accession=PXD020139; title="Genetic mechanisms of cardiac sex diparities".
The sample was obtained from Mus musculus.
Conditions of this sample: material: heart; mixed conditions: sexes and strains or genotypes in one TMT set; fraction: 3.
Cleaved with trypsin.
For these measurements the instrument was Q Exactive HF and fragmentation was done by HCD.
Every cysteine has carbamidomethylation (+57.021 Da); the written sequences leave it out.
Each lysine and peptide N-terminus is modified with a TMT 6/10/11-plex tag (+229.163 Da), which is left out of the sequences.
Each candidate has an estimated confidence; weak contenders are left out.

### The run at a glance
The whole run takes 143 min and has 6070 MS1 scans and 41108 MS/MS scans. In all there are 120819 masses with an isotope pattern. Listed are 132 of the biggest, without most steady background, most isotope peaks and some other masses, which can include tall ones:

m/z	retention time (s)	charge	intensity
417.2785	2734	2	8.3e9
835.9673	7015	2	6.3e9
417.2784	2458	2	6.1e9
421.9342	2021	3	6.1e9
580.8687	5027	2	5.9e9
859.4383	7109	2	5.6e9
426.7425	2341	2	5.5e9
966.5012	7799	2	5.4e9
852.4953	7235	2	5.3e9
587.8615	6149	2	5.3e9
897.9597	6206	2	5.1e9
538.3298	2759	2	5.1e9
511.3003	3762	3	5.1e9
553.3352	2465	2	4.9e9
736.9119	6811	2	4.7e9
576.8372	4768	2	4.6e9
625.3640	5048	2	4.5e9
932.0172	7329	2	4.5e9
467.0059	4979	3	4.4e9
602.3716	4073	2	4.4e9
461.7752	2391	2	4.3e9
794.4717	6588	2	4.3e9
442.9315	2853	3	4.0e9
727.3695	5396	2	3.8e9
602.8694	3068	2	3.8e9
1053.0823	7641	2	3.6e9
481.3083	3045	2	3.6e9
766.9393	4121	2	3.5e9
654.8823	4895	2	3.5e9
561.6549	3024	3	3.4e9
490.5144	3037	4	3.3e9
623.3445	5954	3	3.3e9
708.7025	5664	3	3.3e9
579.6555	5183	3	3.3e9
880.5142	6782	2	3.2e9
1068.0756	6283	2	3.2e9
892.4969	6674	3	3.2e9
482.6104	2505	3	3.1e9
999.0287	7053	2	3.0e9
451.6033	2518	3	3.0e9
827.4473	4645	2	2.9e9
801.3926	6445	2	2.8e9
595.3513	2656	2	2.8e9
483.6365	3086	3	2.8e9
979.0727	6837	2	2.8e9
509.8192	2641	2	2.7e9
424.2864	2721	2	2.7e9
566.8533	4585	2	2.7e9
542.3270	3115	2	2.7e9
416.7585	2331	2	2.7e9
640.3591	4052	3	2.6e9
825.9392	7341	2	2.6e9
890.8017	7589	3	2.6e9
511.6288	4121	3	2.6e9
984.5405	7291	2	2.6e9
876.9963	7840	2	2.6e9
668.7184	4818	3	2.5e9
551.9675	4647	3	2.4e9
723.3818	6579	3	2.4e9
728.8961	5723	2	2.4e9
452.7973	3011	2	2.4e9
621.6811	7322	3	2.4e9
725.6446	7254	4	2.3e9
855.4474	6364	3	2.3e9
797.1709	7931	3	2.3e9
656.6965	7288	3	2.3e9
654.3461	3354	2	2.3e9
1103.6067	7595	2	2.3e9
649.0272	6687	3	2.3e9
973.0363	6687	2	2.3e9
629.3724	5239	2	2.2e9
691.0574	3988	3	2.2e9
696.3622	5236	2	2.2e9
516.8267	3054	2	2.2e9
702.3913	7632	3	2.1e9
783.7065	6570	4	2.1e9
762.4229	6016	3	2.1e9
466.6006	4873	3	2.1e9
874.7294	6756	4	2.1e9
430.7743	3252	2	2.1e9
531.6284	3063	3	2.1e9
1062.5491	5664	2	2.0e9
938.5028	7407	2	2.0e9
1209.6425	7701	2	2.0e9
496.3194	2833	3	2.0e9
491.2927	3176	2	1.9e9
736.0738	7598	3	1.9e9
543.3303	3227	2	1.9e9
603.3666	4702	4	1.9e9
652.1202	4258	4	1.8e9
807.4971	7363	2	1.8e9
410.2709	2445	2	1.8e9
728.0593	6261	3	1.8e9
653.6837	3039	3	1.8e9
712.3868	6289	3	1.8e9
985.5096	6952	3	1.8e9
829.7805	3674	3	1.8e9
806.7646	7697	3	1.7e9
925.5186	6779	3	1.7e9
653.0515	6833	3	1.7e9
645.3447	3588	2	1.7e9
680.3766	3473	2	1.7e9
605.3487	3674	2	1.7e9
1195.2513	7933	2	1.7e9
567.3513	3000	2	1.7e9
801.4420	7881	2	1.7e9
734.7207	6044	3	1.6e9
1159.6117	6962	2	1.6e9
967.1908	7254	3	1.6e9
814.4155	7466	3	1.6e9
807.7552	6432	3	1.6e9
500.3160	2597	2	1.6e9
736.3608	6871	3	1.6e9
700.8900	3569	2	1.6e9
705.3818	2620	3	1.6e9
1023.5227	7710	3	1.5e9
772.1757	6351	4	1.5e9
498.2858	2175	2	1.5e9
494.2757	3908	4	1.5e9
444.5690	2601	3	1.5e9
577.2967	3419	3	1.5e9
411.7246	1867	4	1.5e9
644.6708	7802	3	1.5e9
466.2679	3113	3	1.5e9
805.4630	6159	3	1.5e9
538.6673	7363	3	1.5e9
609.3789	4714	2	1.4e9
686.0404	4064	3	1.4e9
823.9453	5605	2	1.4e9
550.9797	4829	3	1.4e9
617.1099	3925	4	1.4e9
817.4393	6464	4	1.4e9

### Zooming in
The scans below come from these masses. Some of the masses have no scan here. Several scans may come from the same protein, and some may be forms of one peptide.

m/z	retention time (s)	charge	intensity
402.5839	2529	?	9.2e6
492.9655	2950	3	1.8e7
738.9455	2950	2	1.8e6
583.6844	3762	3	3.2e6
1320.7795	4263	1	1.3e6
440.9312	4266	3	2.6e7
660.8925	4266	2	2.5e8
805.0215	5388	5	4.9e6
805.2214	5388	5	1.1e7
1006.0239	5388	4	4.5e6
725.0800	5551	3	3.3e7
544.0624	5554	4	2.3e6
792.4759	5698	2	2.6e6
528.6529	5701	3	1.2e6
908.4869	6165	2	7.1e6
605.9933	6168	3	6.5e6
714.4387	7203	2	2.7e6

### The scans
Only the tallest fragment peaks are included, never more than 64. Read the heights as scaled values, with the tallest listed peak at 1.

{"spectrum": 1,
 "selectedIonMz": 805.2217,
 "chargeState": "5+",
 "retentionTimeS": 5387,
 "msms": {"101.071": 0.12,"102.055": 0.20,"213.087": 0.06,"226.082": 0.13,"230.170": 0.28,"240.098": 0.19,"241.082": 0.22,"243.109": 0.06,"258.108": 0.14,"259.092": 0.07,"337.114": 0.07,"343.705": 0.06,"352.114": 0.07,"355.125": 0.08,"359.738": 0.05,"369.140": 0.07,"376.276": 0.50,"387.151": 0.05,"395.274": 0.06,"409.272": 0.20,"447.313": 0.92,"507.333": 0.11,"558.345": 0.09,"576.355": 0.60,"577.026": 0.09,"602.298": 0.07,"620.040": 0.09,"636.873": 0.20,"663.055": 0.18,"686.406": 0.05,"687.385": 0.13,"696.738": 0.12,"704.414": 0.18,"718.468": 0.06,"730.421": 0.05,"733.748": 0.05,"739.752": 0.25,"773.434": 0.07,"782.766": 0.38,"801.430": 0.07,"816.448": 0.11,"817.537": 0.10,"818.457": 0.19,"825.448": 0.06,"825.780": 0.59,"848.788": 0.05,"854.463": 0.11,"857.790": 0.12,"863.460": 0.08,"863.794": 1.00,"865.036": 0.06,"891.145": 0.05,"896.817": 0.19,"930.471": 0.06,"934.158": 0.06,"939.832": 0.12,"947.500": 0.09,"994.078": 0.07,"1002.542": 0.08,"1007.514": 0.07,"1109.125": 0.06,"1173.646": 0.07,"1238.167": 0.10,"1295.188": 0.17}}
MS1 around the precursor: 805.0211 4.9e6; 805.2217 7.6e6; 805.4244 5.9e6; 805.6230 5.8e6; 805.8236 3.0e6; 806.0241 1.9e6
Likeliest peptide: MKVPVSGDVKEETEEENVEQEENQEAK via the M+1 peak
Confidence in the match: 98%
Close rivals: none close
Peak annotations: imm. Q 101.071; imm. E 102.055; cleaved tag 230.170; int. EQ-H2O 240.098; int. EE-H2O 241.082; int. NQ 243.109; int. EQ 258.108; int. EE 259.092; y4-H2O++ 343.705; b2++ 359.738; int. EQE-H2O 369.140; y1+ 376.276; int. EQE 387.151; b3++ 409.272; y2+ 447.313; b5++ 507.333; y3-H2O+ 558.345; y3+ 576.355; b10+++ 577.026; b11+++ 620.040; b8++ 636.873; b12+++ 663.055; b9++ 686.406; y4-NH3+ 687.385; b13+++ 696.738; y4+ 704.414; b2+ 718.468; b14+++ 739.752; b15+++ 782.766; b3+ 817.537; y5+ 818.457; b16+++ 825.780; b17+++ 863.794; b10++ 865.036; b18+++ 896.817; y6-NH3+ 930.471; b19+++ 939.832; y6+ 947.500; b12++ 994.078; b14++ 1109.125; b15++ 1173.646; b16++ 1238.167; b17++ 1295.188

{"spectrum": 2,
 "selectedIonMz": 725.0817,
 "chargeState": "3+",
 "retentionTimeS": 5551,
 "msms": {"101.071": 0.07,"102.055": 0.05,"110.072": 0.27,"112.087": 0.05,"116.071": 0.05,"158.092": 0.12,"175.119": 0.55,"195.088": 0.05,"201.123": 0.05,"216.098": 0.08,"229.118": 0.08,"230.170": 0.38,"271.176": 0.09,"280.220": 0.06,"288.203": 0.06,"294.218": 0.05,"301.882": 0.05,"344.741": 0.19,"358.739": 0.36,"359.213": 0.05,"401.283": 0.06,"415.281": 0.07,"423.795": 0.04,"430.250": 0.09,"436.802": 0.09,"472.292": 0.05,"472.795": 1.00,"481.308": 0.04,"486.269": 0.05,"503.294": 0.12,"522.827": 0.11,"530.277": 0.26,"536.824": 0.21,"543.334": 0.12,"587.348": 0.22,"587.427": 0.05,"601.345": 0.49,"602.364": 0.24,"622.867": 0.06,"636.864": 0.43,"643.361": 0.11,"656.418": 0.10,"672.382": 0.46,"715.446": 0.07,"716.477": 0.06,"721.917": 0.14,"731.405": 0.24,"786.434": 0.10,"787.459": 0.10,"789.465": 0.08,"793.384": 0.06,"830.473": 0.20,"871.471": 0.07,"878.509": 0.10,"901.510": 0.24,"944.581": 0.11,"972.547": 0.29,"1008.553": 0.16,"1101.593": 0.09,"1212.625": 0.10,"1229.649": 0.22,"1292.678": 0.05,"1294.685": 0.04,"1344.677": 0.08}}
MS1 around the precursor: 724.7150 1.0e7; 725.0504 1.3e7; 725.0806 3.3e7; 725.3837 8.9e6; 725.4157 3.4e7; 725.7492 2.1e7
Likeliest peptide: KEIDQEAAVEVSQLR
Confidence in the match: 99%
Close rivals: none close
Peak annotations: imm. Q 101.071; imm. E 102.055; imm. R-NH3 112.087; y1-NH3+ 158.092; y1+ 175.119; int. ID-CO 201.123; int. SQ 216.098; int. ID 229.118; cleaved tag 230.170; y2-NH3+ 271.176; y2+ 288.203; b1++ 294.218; b2++ 358.739; b3++ 415.281; b4++ 472.795; y4-NH3+ 486.269; y4+ 503.294; b5++ 536.824; b1+ 587.427; b6++ 601.345; y5+ 602.364; b7++ 636.864; b8++ 672.382; b2+ 716.477; b9++ 721.917; y6+ 731.405; b10++ 786.434; y7+ 830.473; y8+ 901.510; b4+ 944.581; y9+ 972.547; y10+ 1101.593; y11-NH3+ 1212.625; y11+ 1229.649; y12+ 1344.677

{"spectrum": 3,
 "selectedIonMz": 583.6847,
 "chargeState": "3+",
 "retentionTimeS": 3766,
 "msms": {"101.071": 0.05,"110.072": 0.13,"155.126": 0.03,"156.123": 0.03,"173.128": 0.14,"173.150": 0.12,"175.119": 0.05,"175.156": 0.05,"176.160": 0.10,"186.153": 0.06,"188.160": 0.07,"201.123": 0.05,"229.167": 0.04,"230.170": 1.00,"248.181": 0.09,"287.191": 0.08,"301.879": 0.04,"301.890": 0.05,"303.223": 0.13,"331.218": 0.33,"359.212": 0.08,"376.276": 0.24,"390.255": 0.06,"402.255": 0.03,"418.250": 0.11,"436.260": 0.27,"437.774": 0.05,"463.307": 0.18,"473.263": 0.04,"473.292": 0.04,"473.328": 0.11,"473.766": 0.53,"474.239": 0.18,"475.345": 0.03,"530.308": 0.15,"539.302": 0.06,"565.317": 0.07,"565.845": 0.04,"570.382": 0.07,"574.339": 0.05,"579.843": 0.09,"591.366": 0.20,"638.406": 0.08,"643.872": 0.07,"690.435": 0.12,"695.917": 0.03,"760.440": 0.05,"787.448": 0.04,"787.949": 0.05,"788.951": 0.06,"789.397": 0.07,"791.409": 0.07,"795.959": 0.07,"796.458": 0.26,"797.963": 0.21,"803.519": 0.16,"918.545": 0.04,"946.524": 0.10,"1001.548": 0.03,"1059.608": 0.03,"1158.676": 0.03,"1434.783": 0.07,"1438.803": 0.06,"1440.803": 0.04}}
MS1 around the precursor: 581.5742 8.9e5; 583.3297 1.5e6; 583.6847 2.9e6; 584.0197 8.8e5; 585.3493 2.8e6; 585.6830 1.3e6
Likeliest peptide: EDKDLVQSK
Confidence in the match: 99%
Close rivals: none close
Peak annotations: imm. Q 101.071; cleaved tag 230.170; a1+ 331.218; b1+ 359.212; y1+ 376.276; y2+ 463.307; b4++ 473.766; b2+ 474.239; b5++ 530.308; y3-NH3+ 574.339; b6++ 579.843; y3+ 591.366; y7++ 638.406; b7++ 643.872; y4+ 690.435; y8++ 695.917; y5+ 803.519; y6+ 918.545; b4+ 946.524; b5+ 1059.608; b6+ 1158.676

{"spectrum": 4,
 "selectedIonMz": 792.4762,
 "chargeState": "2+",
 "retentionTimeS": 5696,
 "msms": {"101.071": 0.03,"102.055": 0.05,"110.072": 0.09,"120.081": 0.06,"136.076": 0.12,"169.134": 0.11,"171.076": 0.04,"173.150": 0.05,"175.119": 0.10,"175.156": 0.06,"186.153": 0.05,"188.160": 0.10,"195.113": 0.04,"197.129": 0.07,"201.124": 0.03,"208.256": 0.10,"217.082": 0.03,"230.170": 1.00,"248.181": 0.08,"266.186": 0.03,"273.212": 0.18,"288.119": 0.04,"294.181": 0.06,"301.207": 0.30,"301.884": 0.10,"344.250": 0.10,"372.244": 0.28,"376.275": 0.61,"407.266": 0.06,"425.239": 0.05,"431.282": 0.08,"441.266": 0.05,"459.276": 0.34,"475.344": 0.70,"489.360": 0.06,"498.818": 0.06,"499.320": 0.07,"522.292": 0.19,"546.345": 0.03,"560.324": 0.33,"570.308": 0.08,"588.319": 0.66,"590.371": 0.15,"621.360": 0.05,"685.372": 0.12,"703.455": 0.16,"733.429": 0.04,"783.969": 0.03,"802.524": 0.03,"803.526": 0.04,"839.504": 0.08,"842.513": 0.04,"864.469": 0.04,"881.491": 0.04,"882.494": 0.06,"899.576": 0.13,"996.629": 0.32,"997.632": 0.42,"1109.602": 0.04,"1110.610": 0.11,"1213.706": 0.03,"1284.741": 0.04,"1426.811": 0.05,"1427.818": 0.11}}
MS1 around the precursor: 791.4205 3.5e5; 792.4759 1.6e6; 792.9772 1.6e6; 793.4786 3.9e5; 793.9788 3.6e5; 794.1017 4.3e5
Likeliest peptide: AASEPPVLDVK
Confidence in the match: 99%
Close rivals: none close
Peak annotations: imm. E 102.055; int. PV-CO 169.134; int. PP 195.113; int. PV 197.129; int. SE 217.082; cleaved tag 230.170; a1+ 273.212; int. ASE 288.119; int. PPV 294.181; b1+ 301.207; a2+ 344.250; b2+ 372.244; y1+ 376.275; int. PPVL 407.266; int. PVLD 425.239; a3+ 431.282; b3-H2O+ 441.266; b3+ 459.276; y2+ 475.344; y7++ 498.818; y7++ isotope 499.320; int. PPVLD 522.292; a4+ 560.324; b4-H2O+ 570.308; b4+ 588.319; y3+ 590.371; int. PPVLDV 621.360; b5+ 685.372; y4+ 703.455; y5+ 802.524; b7+ 881.491; y6+ 899.576; y7+ 996.629; b9+ 1109.602

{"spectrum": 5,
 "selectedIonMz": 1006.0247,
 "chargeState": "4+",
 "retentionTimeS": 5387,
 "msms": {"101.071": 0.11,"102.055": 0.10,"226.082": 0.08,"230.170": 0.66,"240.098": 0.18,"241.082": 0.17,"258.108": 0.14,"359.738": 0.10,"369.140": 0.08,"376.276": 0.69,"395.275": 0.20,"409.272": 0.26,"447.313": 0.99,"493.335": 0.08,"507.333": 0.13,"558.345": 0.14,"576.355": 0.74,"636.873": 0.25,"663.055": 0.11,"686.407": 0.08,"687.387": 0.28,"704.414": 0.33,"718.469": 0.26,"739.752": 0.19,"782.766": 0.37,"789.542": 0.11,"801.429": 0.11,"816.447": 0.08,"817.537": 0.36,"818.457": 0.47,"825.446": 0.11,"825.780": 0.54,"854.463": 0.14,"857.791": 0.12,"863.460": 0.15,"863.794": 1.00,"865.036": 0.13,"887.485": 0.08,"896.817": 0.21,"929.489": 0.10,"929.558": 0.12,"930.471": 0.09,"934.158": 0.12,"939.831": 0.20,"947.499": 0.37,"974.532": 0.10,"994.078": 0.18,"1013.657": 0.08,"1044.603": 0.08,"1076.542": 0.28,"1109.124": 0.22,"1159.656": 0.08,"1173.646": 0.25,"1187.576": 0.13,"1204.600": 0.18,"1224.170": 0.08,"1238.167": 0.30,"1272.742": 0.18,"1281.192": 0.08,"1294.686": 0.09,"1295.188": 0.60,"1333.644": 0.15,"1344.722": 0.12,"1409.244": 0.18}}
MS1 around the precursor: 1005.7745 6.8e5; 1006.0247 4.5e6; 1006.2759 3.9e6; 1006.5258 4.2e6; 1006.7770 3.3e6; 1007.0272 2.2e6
Likeliest peptide: MKVPVSGDVKEETEEENVEQEENQEAK
Confidence in the match: 98%
Close rivals: none close
Peak annotations: imm. Q 101.071; imm. E 102.055; cleaved tag 230.170; int. EQ-H2O 240.098; int. EQ 258.108; b2++ 359.738; y1+ 376.276; b3++ 409.272; y2+ 447.313; b5++ 507.333; y3-H2O+ 558.345; y3+ 576.355; b8++ 636.873; b12+++ 663.055; b9++ 686.407; y4-NH3+ 687.387; y4+ 704.414; b2+ 718.469; b14+++ 739.752; b15+++ 782.766; a3+ 789.542; y5-NH3+ 801.429; b3+ 817.537; y5+ 818.457; b16+++ 825.780; b17+++ 863.794; b10++ 865.036; b18+++ 896.817; y6-H2O+ 929.489; b11++ 929.558; y6-NH3+ 930.471; b19+++ 939.831; y6+ 947.499; b12++ 994.078; b5+ 1013.657; b13++ 1044.603; y7+ 1076.542; b14++ 1109.124; b15++ 1173.646; y8-NH3+ 1187.576; y8+ 1204.600; b16++ 1238.167; b8+ 1272.742; b17++ 1295.188; y9+ 1333.644; b18++ 1344.722; b19++ 1409.244

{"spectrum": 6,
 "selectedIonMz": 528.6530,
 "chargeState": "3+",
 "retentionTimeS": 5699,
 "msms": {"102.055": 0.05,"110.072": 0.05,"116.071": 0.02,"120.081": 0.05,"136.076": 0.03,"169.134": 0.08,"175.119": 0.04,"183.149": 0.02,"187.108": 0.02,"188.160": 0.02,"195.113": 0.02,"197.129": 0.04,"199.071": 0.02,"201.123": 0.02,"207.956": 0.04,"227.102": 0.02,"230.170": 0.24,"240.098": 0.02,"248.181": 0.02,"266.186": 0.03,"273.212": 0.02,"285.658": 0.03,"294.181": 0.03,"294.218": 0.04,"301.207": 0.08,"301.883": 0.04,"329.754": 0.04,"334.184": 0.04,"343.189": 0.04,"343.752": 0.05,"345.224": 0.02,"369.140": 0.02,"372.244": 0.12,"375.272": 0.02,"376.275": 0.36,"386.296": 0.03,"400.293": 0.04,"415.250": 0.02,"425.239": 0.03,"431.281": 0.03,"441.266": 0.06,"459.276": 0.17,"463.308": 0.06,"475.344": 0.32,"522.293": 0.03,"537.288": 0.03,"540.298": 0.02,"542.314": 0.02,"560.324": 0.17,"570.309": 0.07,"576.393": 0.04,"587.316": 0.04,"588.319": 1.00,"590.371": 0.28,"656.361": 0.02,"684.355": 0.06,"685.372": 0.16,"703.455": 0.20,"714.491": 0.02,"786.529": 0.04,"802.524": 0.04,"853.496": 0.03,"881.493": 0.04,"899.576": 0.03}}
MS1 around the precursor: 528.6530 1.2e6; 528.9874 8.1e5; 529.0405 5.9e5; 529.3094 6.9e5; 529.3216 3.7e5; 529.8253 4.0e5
Same neutral mass as scan 4, at another charge and at about the same time. Recurring here: that scan's b5+, b7+, y1+, y2+, y3+, y4+, y5+ and y6+.
Likeliest peptide: AASEPPVLDVK
Confidence in the match: 99%
Close rivals: none close
Peak annotations: imm. E 102.055; int. PV-CO 169.134; int. PP 195.113; int. PV 197.129; int. EP 227.102; cleaved tag 230.170; a1+ 273.212; int. PPV 294.181; b1+ 301.207; b2+ 372.244; y1+ 376.275; int. PVLD 425.239; a3+ 431.281; b3-H2O+ 441.266; b3+ 459.276; y2+ 475.344; int. PPVLD 522.293; a4+ 560.324; b4-H2O+ 570.309; b4+ 588.319; y3+ 590.371; b5+ 685.372; y4+ 703.455; y5+ 802.524; a7+ 853.496; b7+ 881.493; y6+ 899.576

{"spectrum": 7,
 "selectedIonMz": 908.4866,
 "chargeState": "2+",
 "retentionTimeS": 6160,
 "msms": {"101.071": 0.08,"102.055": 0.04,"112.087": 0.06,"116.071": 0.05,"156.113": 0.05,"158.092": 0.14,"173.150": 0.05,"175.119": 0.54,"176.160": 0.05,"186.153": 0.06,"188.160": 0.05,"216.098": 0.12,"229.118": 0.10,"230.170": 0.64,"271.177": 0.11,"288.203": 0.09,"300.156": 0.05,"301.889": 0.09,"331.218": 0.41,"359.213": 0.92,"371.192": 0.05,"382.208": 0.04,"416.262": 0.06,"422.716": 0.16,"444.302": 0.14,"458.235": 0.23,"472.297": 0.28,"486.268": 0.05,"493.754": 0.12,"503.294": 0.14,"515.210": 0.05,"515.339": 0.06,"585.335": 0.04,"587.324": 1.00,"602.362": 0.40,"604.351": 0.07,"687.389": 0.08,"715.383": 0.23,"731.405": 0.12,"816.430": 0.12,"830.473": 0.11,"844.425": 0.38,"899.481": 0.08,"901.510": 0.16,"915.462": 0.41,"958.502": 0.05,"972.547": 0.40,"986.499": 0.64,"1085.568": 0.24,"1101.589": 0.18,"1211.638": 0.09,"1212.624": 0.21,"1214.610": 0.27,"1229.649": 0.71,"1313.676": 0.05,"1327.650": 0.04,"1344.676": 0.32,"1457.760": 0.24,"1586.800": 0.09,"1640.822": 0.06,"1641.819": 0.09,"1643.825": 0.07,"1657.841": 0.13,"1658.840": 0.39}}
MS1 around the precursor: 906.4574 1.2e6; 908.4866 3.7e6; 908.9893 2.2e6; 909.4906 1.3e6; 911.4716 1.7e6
Against scan 2, this peptide measures about 357.26 Da lighter. The peaks in common include that scan's y5+, y6+, y7+, y8+, y9+, y10+, y11+ and y12+. Moved by the same mass: that scan's b2+ to 359.213 (b1+ here), b4+ to 587.324 (b3+ here).
Likeliest peptide: EIDQEAAVEVSQLR
Confidence in the match: 99%
Close rivals: none close
Peak annotations: imm. Q 101.071; imm. E 102.055; imm. R-NH3 112.087; y1-NH3+ 158.092; y1+ 175.119; int. SQ 216.098; int. ID 229.118; cleaved tag 230.170; y2-NH3+ 271.177; y2+ 288.203; int. AVE 300.156; a1+ 331.218; b1+ 359.213; int. EAAV 371.192; y3+ 416.262; a2+ 444.302; b2+ 472.297; y4-NH3+ 486.268; y4+ 503.294; y5-NH3+ 585.335; b3+ 587.324; y5+ 602.362; a4+ 687.389; b4+ 715.383; y6+ 731.405; a5+ 816.430; y7+ 830.473; b5+ 844.425; parent-H2O++ 899.481; y8+ 901.510; b6+ 915.462; a7+ 958.502; y9+ 972.547; b7+ 986.499; b8+ 1085.568; y10+ 1101.589; y11-H2O+ 1211.638; y11-NH3+ 1212.624; b9+ 1214.610; y11+ 1229.649; b10+ 1313.676; y12-NH3+ 1327.650; y12+ 1344.676; y13+ 1457.760

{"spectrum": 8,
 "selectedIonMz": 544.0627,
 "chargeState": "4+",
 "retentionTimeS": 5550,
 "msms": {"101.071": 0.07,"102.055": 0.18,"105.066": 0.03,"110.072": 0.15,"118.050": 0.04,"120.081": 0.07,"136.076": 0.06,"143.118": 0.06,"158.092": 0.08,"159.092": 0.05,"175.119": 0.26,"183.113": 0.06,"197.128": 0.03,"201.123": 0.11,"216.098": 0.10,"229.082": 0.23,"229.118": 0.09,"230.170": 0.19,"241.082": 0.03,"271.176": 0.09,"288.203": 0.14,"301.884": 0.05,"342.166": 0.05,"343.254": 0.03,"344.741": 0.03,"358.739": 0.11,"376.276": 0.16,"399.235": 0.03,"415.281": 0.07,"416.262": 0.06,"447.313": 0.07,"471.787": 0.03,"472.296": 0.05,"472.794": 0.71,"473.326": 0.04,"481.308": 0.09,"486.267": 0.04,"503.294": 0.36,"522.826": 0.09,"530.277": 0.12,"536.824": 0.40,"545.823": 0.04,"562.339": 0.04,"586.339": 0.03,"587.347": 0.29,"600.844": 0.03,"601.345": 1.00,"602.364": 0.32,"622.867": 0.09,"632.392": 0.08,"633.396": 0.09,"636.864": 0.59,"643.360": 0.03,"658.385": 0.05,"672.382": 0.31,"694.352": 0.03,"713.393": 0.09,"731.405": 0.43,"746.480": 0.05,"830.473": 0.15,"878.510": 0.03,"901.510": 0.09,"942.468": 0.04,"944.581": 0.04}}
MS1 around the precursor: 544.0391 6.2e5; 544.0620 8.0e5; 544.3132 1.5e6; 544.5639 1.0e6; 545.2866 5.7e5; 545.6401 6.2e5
The same neutral mass as scan 2, in a different charge state and at about the same time. Shared peaks include that scan's b8++, y1+, y2+, y4+, y5+, y6+, y7+ and y8+.
Likeliest peptide: KEIDQEAAVEVSQLR
Confidence in the match: 99%
Close rivals: none close
Peak annotations: imm. Q 101.071; imm. E 102.055; y1-NH3+ 158.092; y1+ 175.119; int. ID-CO 201.123; int. SQ 216.098; int. ID 229.118; cleaved tag 230.170; y2-NH3+ 271.176; y2+ 288.203; b2++ 358.739; y3-NH3+ 399.235; b3++ 415.281; y3+ 416.262; b4++ 472.794; y4-NH3+ 486.267; y4+ 503.294; b5++ 536.824; b6++ 601.345; y5+ 602.364; b7++ 636.864; b8++ 672.382; y6-H2O+ 713.393; y6+ 731.405; y7+ 830.473; y8+ 901.510; b4+ 944.581

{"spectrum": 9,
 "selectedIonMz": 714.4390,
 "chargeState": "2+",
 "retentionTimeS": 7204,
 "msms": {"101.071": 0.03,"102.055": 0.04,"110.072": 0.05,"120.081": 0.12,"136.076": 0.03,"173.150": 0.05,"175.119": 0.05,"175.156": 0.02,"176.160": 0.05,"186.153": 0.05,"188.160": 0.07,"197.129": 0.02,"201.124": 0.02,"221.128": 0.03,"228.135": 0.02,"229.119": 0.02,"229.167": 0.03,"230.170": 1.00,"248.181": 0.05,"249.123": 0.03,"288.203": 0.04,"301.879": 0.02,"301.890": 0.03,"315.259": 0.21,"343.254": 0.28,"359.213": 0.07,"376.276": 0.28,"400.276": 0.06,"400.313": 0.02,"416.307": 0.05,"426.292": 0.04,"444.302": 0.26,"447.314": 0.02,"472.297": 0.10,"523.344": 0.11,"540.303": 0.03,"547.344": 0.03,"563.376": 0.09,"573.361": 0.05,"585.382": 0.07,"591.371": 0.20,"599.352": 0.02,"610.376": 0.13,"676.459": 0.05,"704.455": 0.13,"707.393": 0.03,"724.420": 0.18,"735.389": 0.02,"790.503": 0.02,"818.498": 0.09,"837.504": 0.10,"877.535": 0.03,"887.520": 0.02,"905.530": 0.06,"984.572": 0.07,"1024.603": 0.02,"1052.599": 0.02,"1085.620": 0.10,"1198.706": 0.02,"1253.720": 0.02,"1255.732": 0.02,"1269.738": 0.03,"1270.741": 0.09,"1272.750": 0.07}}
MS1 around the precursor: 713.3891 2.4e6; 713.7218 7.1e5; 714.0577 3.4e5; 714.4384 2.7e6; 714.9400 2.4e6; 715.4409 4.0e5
Likeliest peptide: LTFLNSFK
Confidence in the match: 99%
Close rivals: none close
Peak annotations: imm. F 120.081; int. TF-CO 221.128; int. LN 228.135; cleaved tag 230.170; int. TF 249.123; a1+ 315.259; b1+ 343.254; y1+ 376.276; a2+ 416.307; b2-H2O+ 426.292; b2+ 444.302; y2+ 523.344; a3+ 563.376; b3-H2O+ 573.361; b3+ 591.371; y3+ 610.376; a4+ 676.459; b4+ 704.455; y4-NH3+ 707.393; y4+ 724.420; a5+ 790.503; b5+ 818.498; y5+ 837.504; a6+ 877.535; b6-H2O+ 887.520; b6+ 905.530; y6+ 984.572; a7+ 1024.603; b7+ 1052.599; y7+ 1085.620

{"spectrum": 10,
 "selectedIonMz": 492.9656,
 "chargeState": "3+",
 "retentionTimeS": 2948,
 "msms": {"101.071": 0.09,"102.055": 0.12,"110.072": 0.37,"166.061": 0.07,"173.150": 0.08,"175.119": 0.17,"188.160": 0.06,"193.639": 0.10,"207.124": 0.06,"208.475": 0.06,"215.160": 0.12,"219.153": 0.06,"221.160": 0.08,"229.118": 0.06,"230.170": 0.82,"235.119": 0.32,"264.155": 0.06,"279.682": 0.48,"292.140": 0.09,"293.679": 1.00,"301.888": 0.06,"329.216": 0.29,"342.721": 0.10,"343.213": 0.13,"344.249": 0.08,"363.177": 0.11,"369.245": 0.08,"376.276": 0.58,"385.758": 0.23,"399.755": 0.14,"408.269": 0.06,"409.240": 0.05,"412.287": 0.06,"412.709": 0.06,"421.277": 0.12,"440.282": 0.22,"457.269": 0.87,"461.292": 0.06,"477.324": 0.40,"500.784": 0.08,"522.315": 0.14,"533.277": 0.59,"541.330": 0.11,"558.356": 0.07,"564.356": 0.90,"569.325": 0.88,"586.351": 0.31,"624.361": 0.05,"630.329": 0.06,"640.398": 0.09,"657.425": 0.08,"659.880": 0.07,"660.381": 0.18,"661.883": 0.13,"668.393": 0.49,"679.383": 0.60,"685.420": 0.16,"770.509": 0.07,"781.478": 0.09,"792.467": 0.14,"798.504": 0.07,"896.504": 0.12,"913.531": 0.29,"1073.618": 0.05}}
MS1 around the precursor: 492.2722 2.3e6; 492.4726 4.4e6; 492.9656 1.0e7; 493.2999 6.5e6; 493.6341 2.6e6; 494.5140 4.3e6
Likeliest peptide: RAEVLDSTK
Confidence in the match: 99%
Close rivals: none close
Peak annotations: imm. E 102.055; b1++ 193.639; int. EV 229.118; cleaved tag 230.170; b3++ 293.679; b4++ 343.213; y1+ 376.276; b5++ 399.755; b2-NH3+ 440.282; b6++ 457.269; y2+ 477.324; b7++ 500.784; a3+ 558.356; y3+ 564.356; b3-NH3+ 569.325; b3+ 586.351; a4+ 657.425; b4-NH3+ 668.393; y4+ 679.383; b4+ 685.420; a5+ 770.509; b5-NH3+ 781.478; y5+ 792.467; b5+ 798.504; b6-NH3+ 896.504; b6+ 913.531

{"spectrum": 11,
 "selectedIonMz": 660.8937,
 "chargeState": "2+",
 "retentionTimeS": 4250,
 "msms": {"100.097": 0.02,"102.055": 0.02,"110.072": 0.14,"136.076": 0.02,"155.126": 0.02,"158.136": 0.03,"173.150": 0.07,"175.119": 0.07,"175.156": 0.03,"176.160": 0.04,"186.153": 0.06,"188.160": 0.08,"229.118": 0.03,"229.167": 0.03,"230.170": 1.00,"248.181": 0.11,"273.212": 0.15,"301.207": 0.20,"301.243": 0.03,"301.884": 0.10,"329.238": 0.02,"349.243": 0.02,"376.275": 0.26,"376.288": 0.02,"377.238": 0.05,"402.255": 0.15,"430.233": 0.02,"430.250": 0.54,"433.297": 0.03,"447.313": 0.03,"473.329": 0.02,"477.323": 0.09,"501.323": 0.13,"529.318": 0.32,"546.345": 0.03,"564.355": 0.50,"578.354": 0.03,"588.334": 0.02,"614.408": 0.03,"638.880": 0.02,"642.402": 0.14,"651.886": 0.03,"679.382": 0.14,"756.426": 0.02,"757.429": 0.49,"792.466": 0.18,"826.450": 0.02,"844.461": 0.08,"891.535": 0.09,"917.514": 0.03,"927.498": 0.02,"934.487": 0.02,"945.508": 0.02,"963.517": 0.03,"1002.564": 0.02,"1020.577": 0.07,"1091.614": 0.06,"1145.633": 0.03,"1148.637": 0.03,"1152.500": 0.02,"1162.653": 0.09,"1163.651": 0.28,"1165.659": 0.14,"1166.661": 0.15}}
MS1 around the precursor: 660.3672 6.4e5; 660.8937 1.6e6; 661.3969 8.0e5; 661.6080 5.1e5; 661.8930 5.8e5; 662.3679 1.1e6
Relative to scan 10, this peptide measures about 156.10 Da lighter. Shared peaks include that scan's y1+, y2+, y3+, y4+ and y5+. Shifted by that mass: scan 10's b3+ to 430.250 (b2+ here), b4+ to 529.318 (b3+ here), b5+ to 642.402 (b4+ here), b6+ to 757.429 (b5+ here).
Likeliest peptide: AEVLDSTK
Confidence in the match: 99%
Close rivals: none close
Peak annotations: imm. E 102.055; int. EV 229.118; cleaved tag 230.170; a1+ 273.212; b1+ 301.207; y1+ 376.275; a2+ 402.255; b2+ 430.250; y2+ 477.323; a3+ 501.323; b3+ 529.318; y3-H2O+ 546.345; y3+ 564.355; a4+ 614.408; b4+ 642.402; parent-H2O++ 651.886; y4+ 679.382; b5+ 757.429; y5+ 792.466; b6-H2O+ 826.450; b6+ 844.461; y6+ 891.535; a7+ 917.514; b7-H2O+ 927.498; b7+ 945.508; y7-H2O+ 1002.564; y7+ 1020.577

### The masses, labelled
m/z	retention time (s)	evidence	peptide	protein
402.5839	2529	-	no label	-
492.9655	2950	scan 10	RAEVLDSTK	Uqcrfs1
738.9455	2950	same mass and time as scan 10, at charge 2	RAEVLDSTK	Uqcrfs1
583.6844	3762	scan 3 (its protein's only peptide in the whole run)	EDKDLVQSK	Dst (rests on one peptide)
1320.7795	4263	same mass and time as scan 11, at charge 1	AEVLDSTK	Uqcrfs1
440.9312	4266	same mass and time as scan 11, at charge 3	AEVLDSTK	Uqcrfs1
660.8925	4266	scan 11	AEVLDSTK	Uqcrfs1
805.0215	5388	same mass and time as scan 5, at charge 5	MKVPVSGDVKEETEEENVEQEENQEAK	Nebl
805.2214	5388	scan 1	MKVPVSGDVKEETEEENVEQEENQEAK via the M+1 peak	Nebl
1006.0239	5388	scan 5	MKVPVSGDVKEETEEENVEQEENQEAK	Nebl
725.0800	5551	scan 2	KEIDQEAAVEVSQLR	Uqcrfs1
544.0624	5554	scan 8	KEIDQEAAVEVSQLR	Uqcrfs1
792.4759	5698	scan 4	AASEPPVLDVK	Uqcrfs1
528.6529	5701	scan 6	AASEPPVLDVK	Uqcrfs1
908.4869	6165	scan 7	EIDQEAAVEVSQLR	Uqcrfs1
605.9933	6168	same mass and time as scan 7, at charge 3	EIDQEAAVEVSQLR	Uqcrfs1
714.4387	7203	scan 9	LTFLNSFK	Atp6v0a1 (or a close relative)

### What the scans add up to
- Scans 2, 4, 6, 7, 8, 10 and 11: 5 peptides of Cytochrome b-c1 complex subunit Rieske, mitochondrial (Uqcrfs1, Q9CR68). These scans cover residues 36-46, 93-101 and 182-196 of its 274 residues.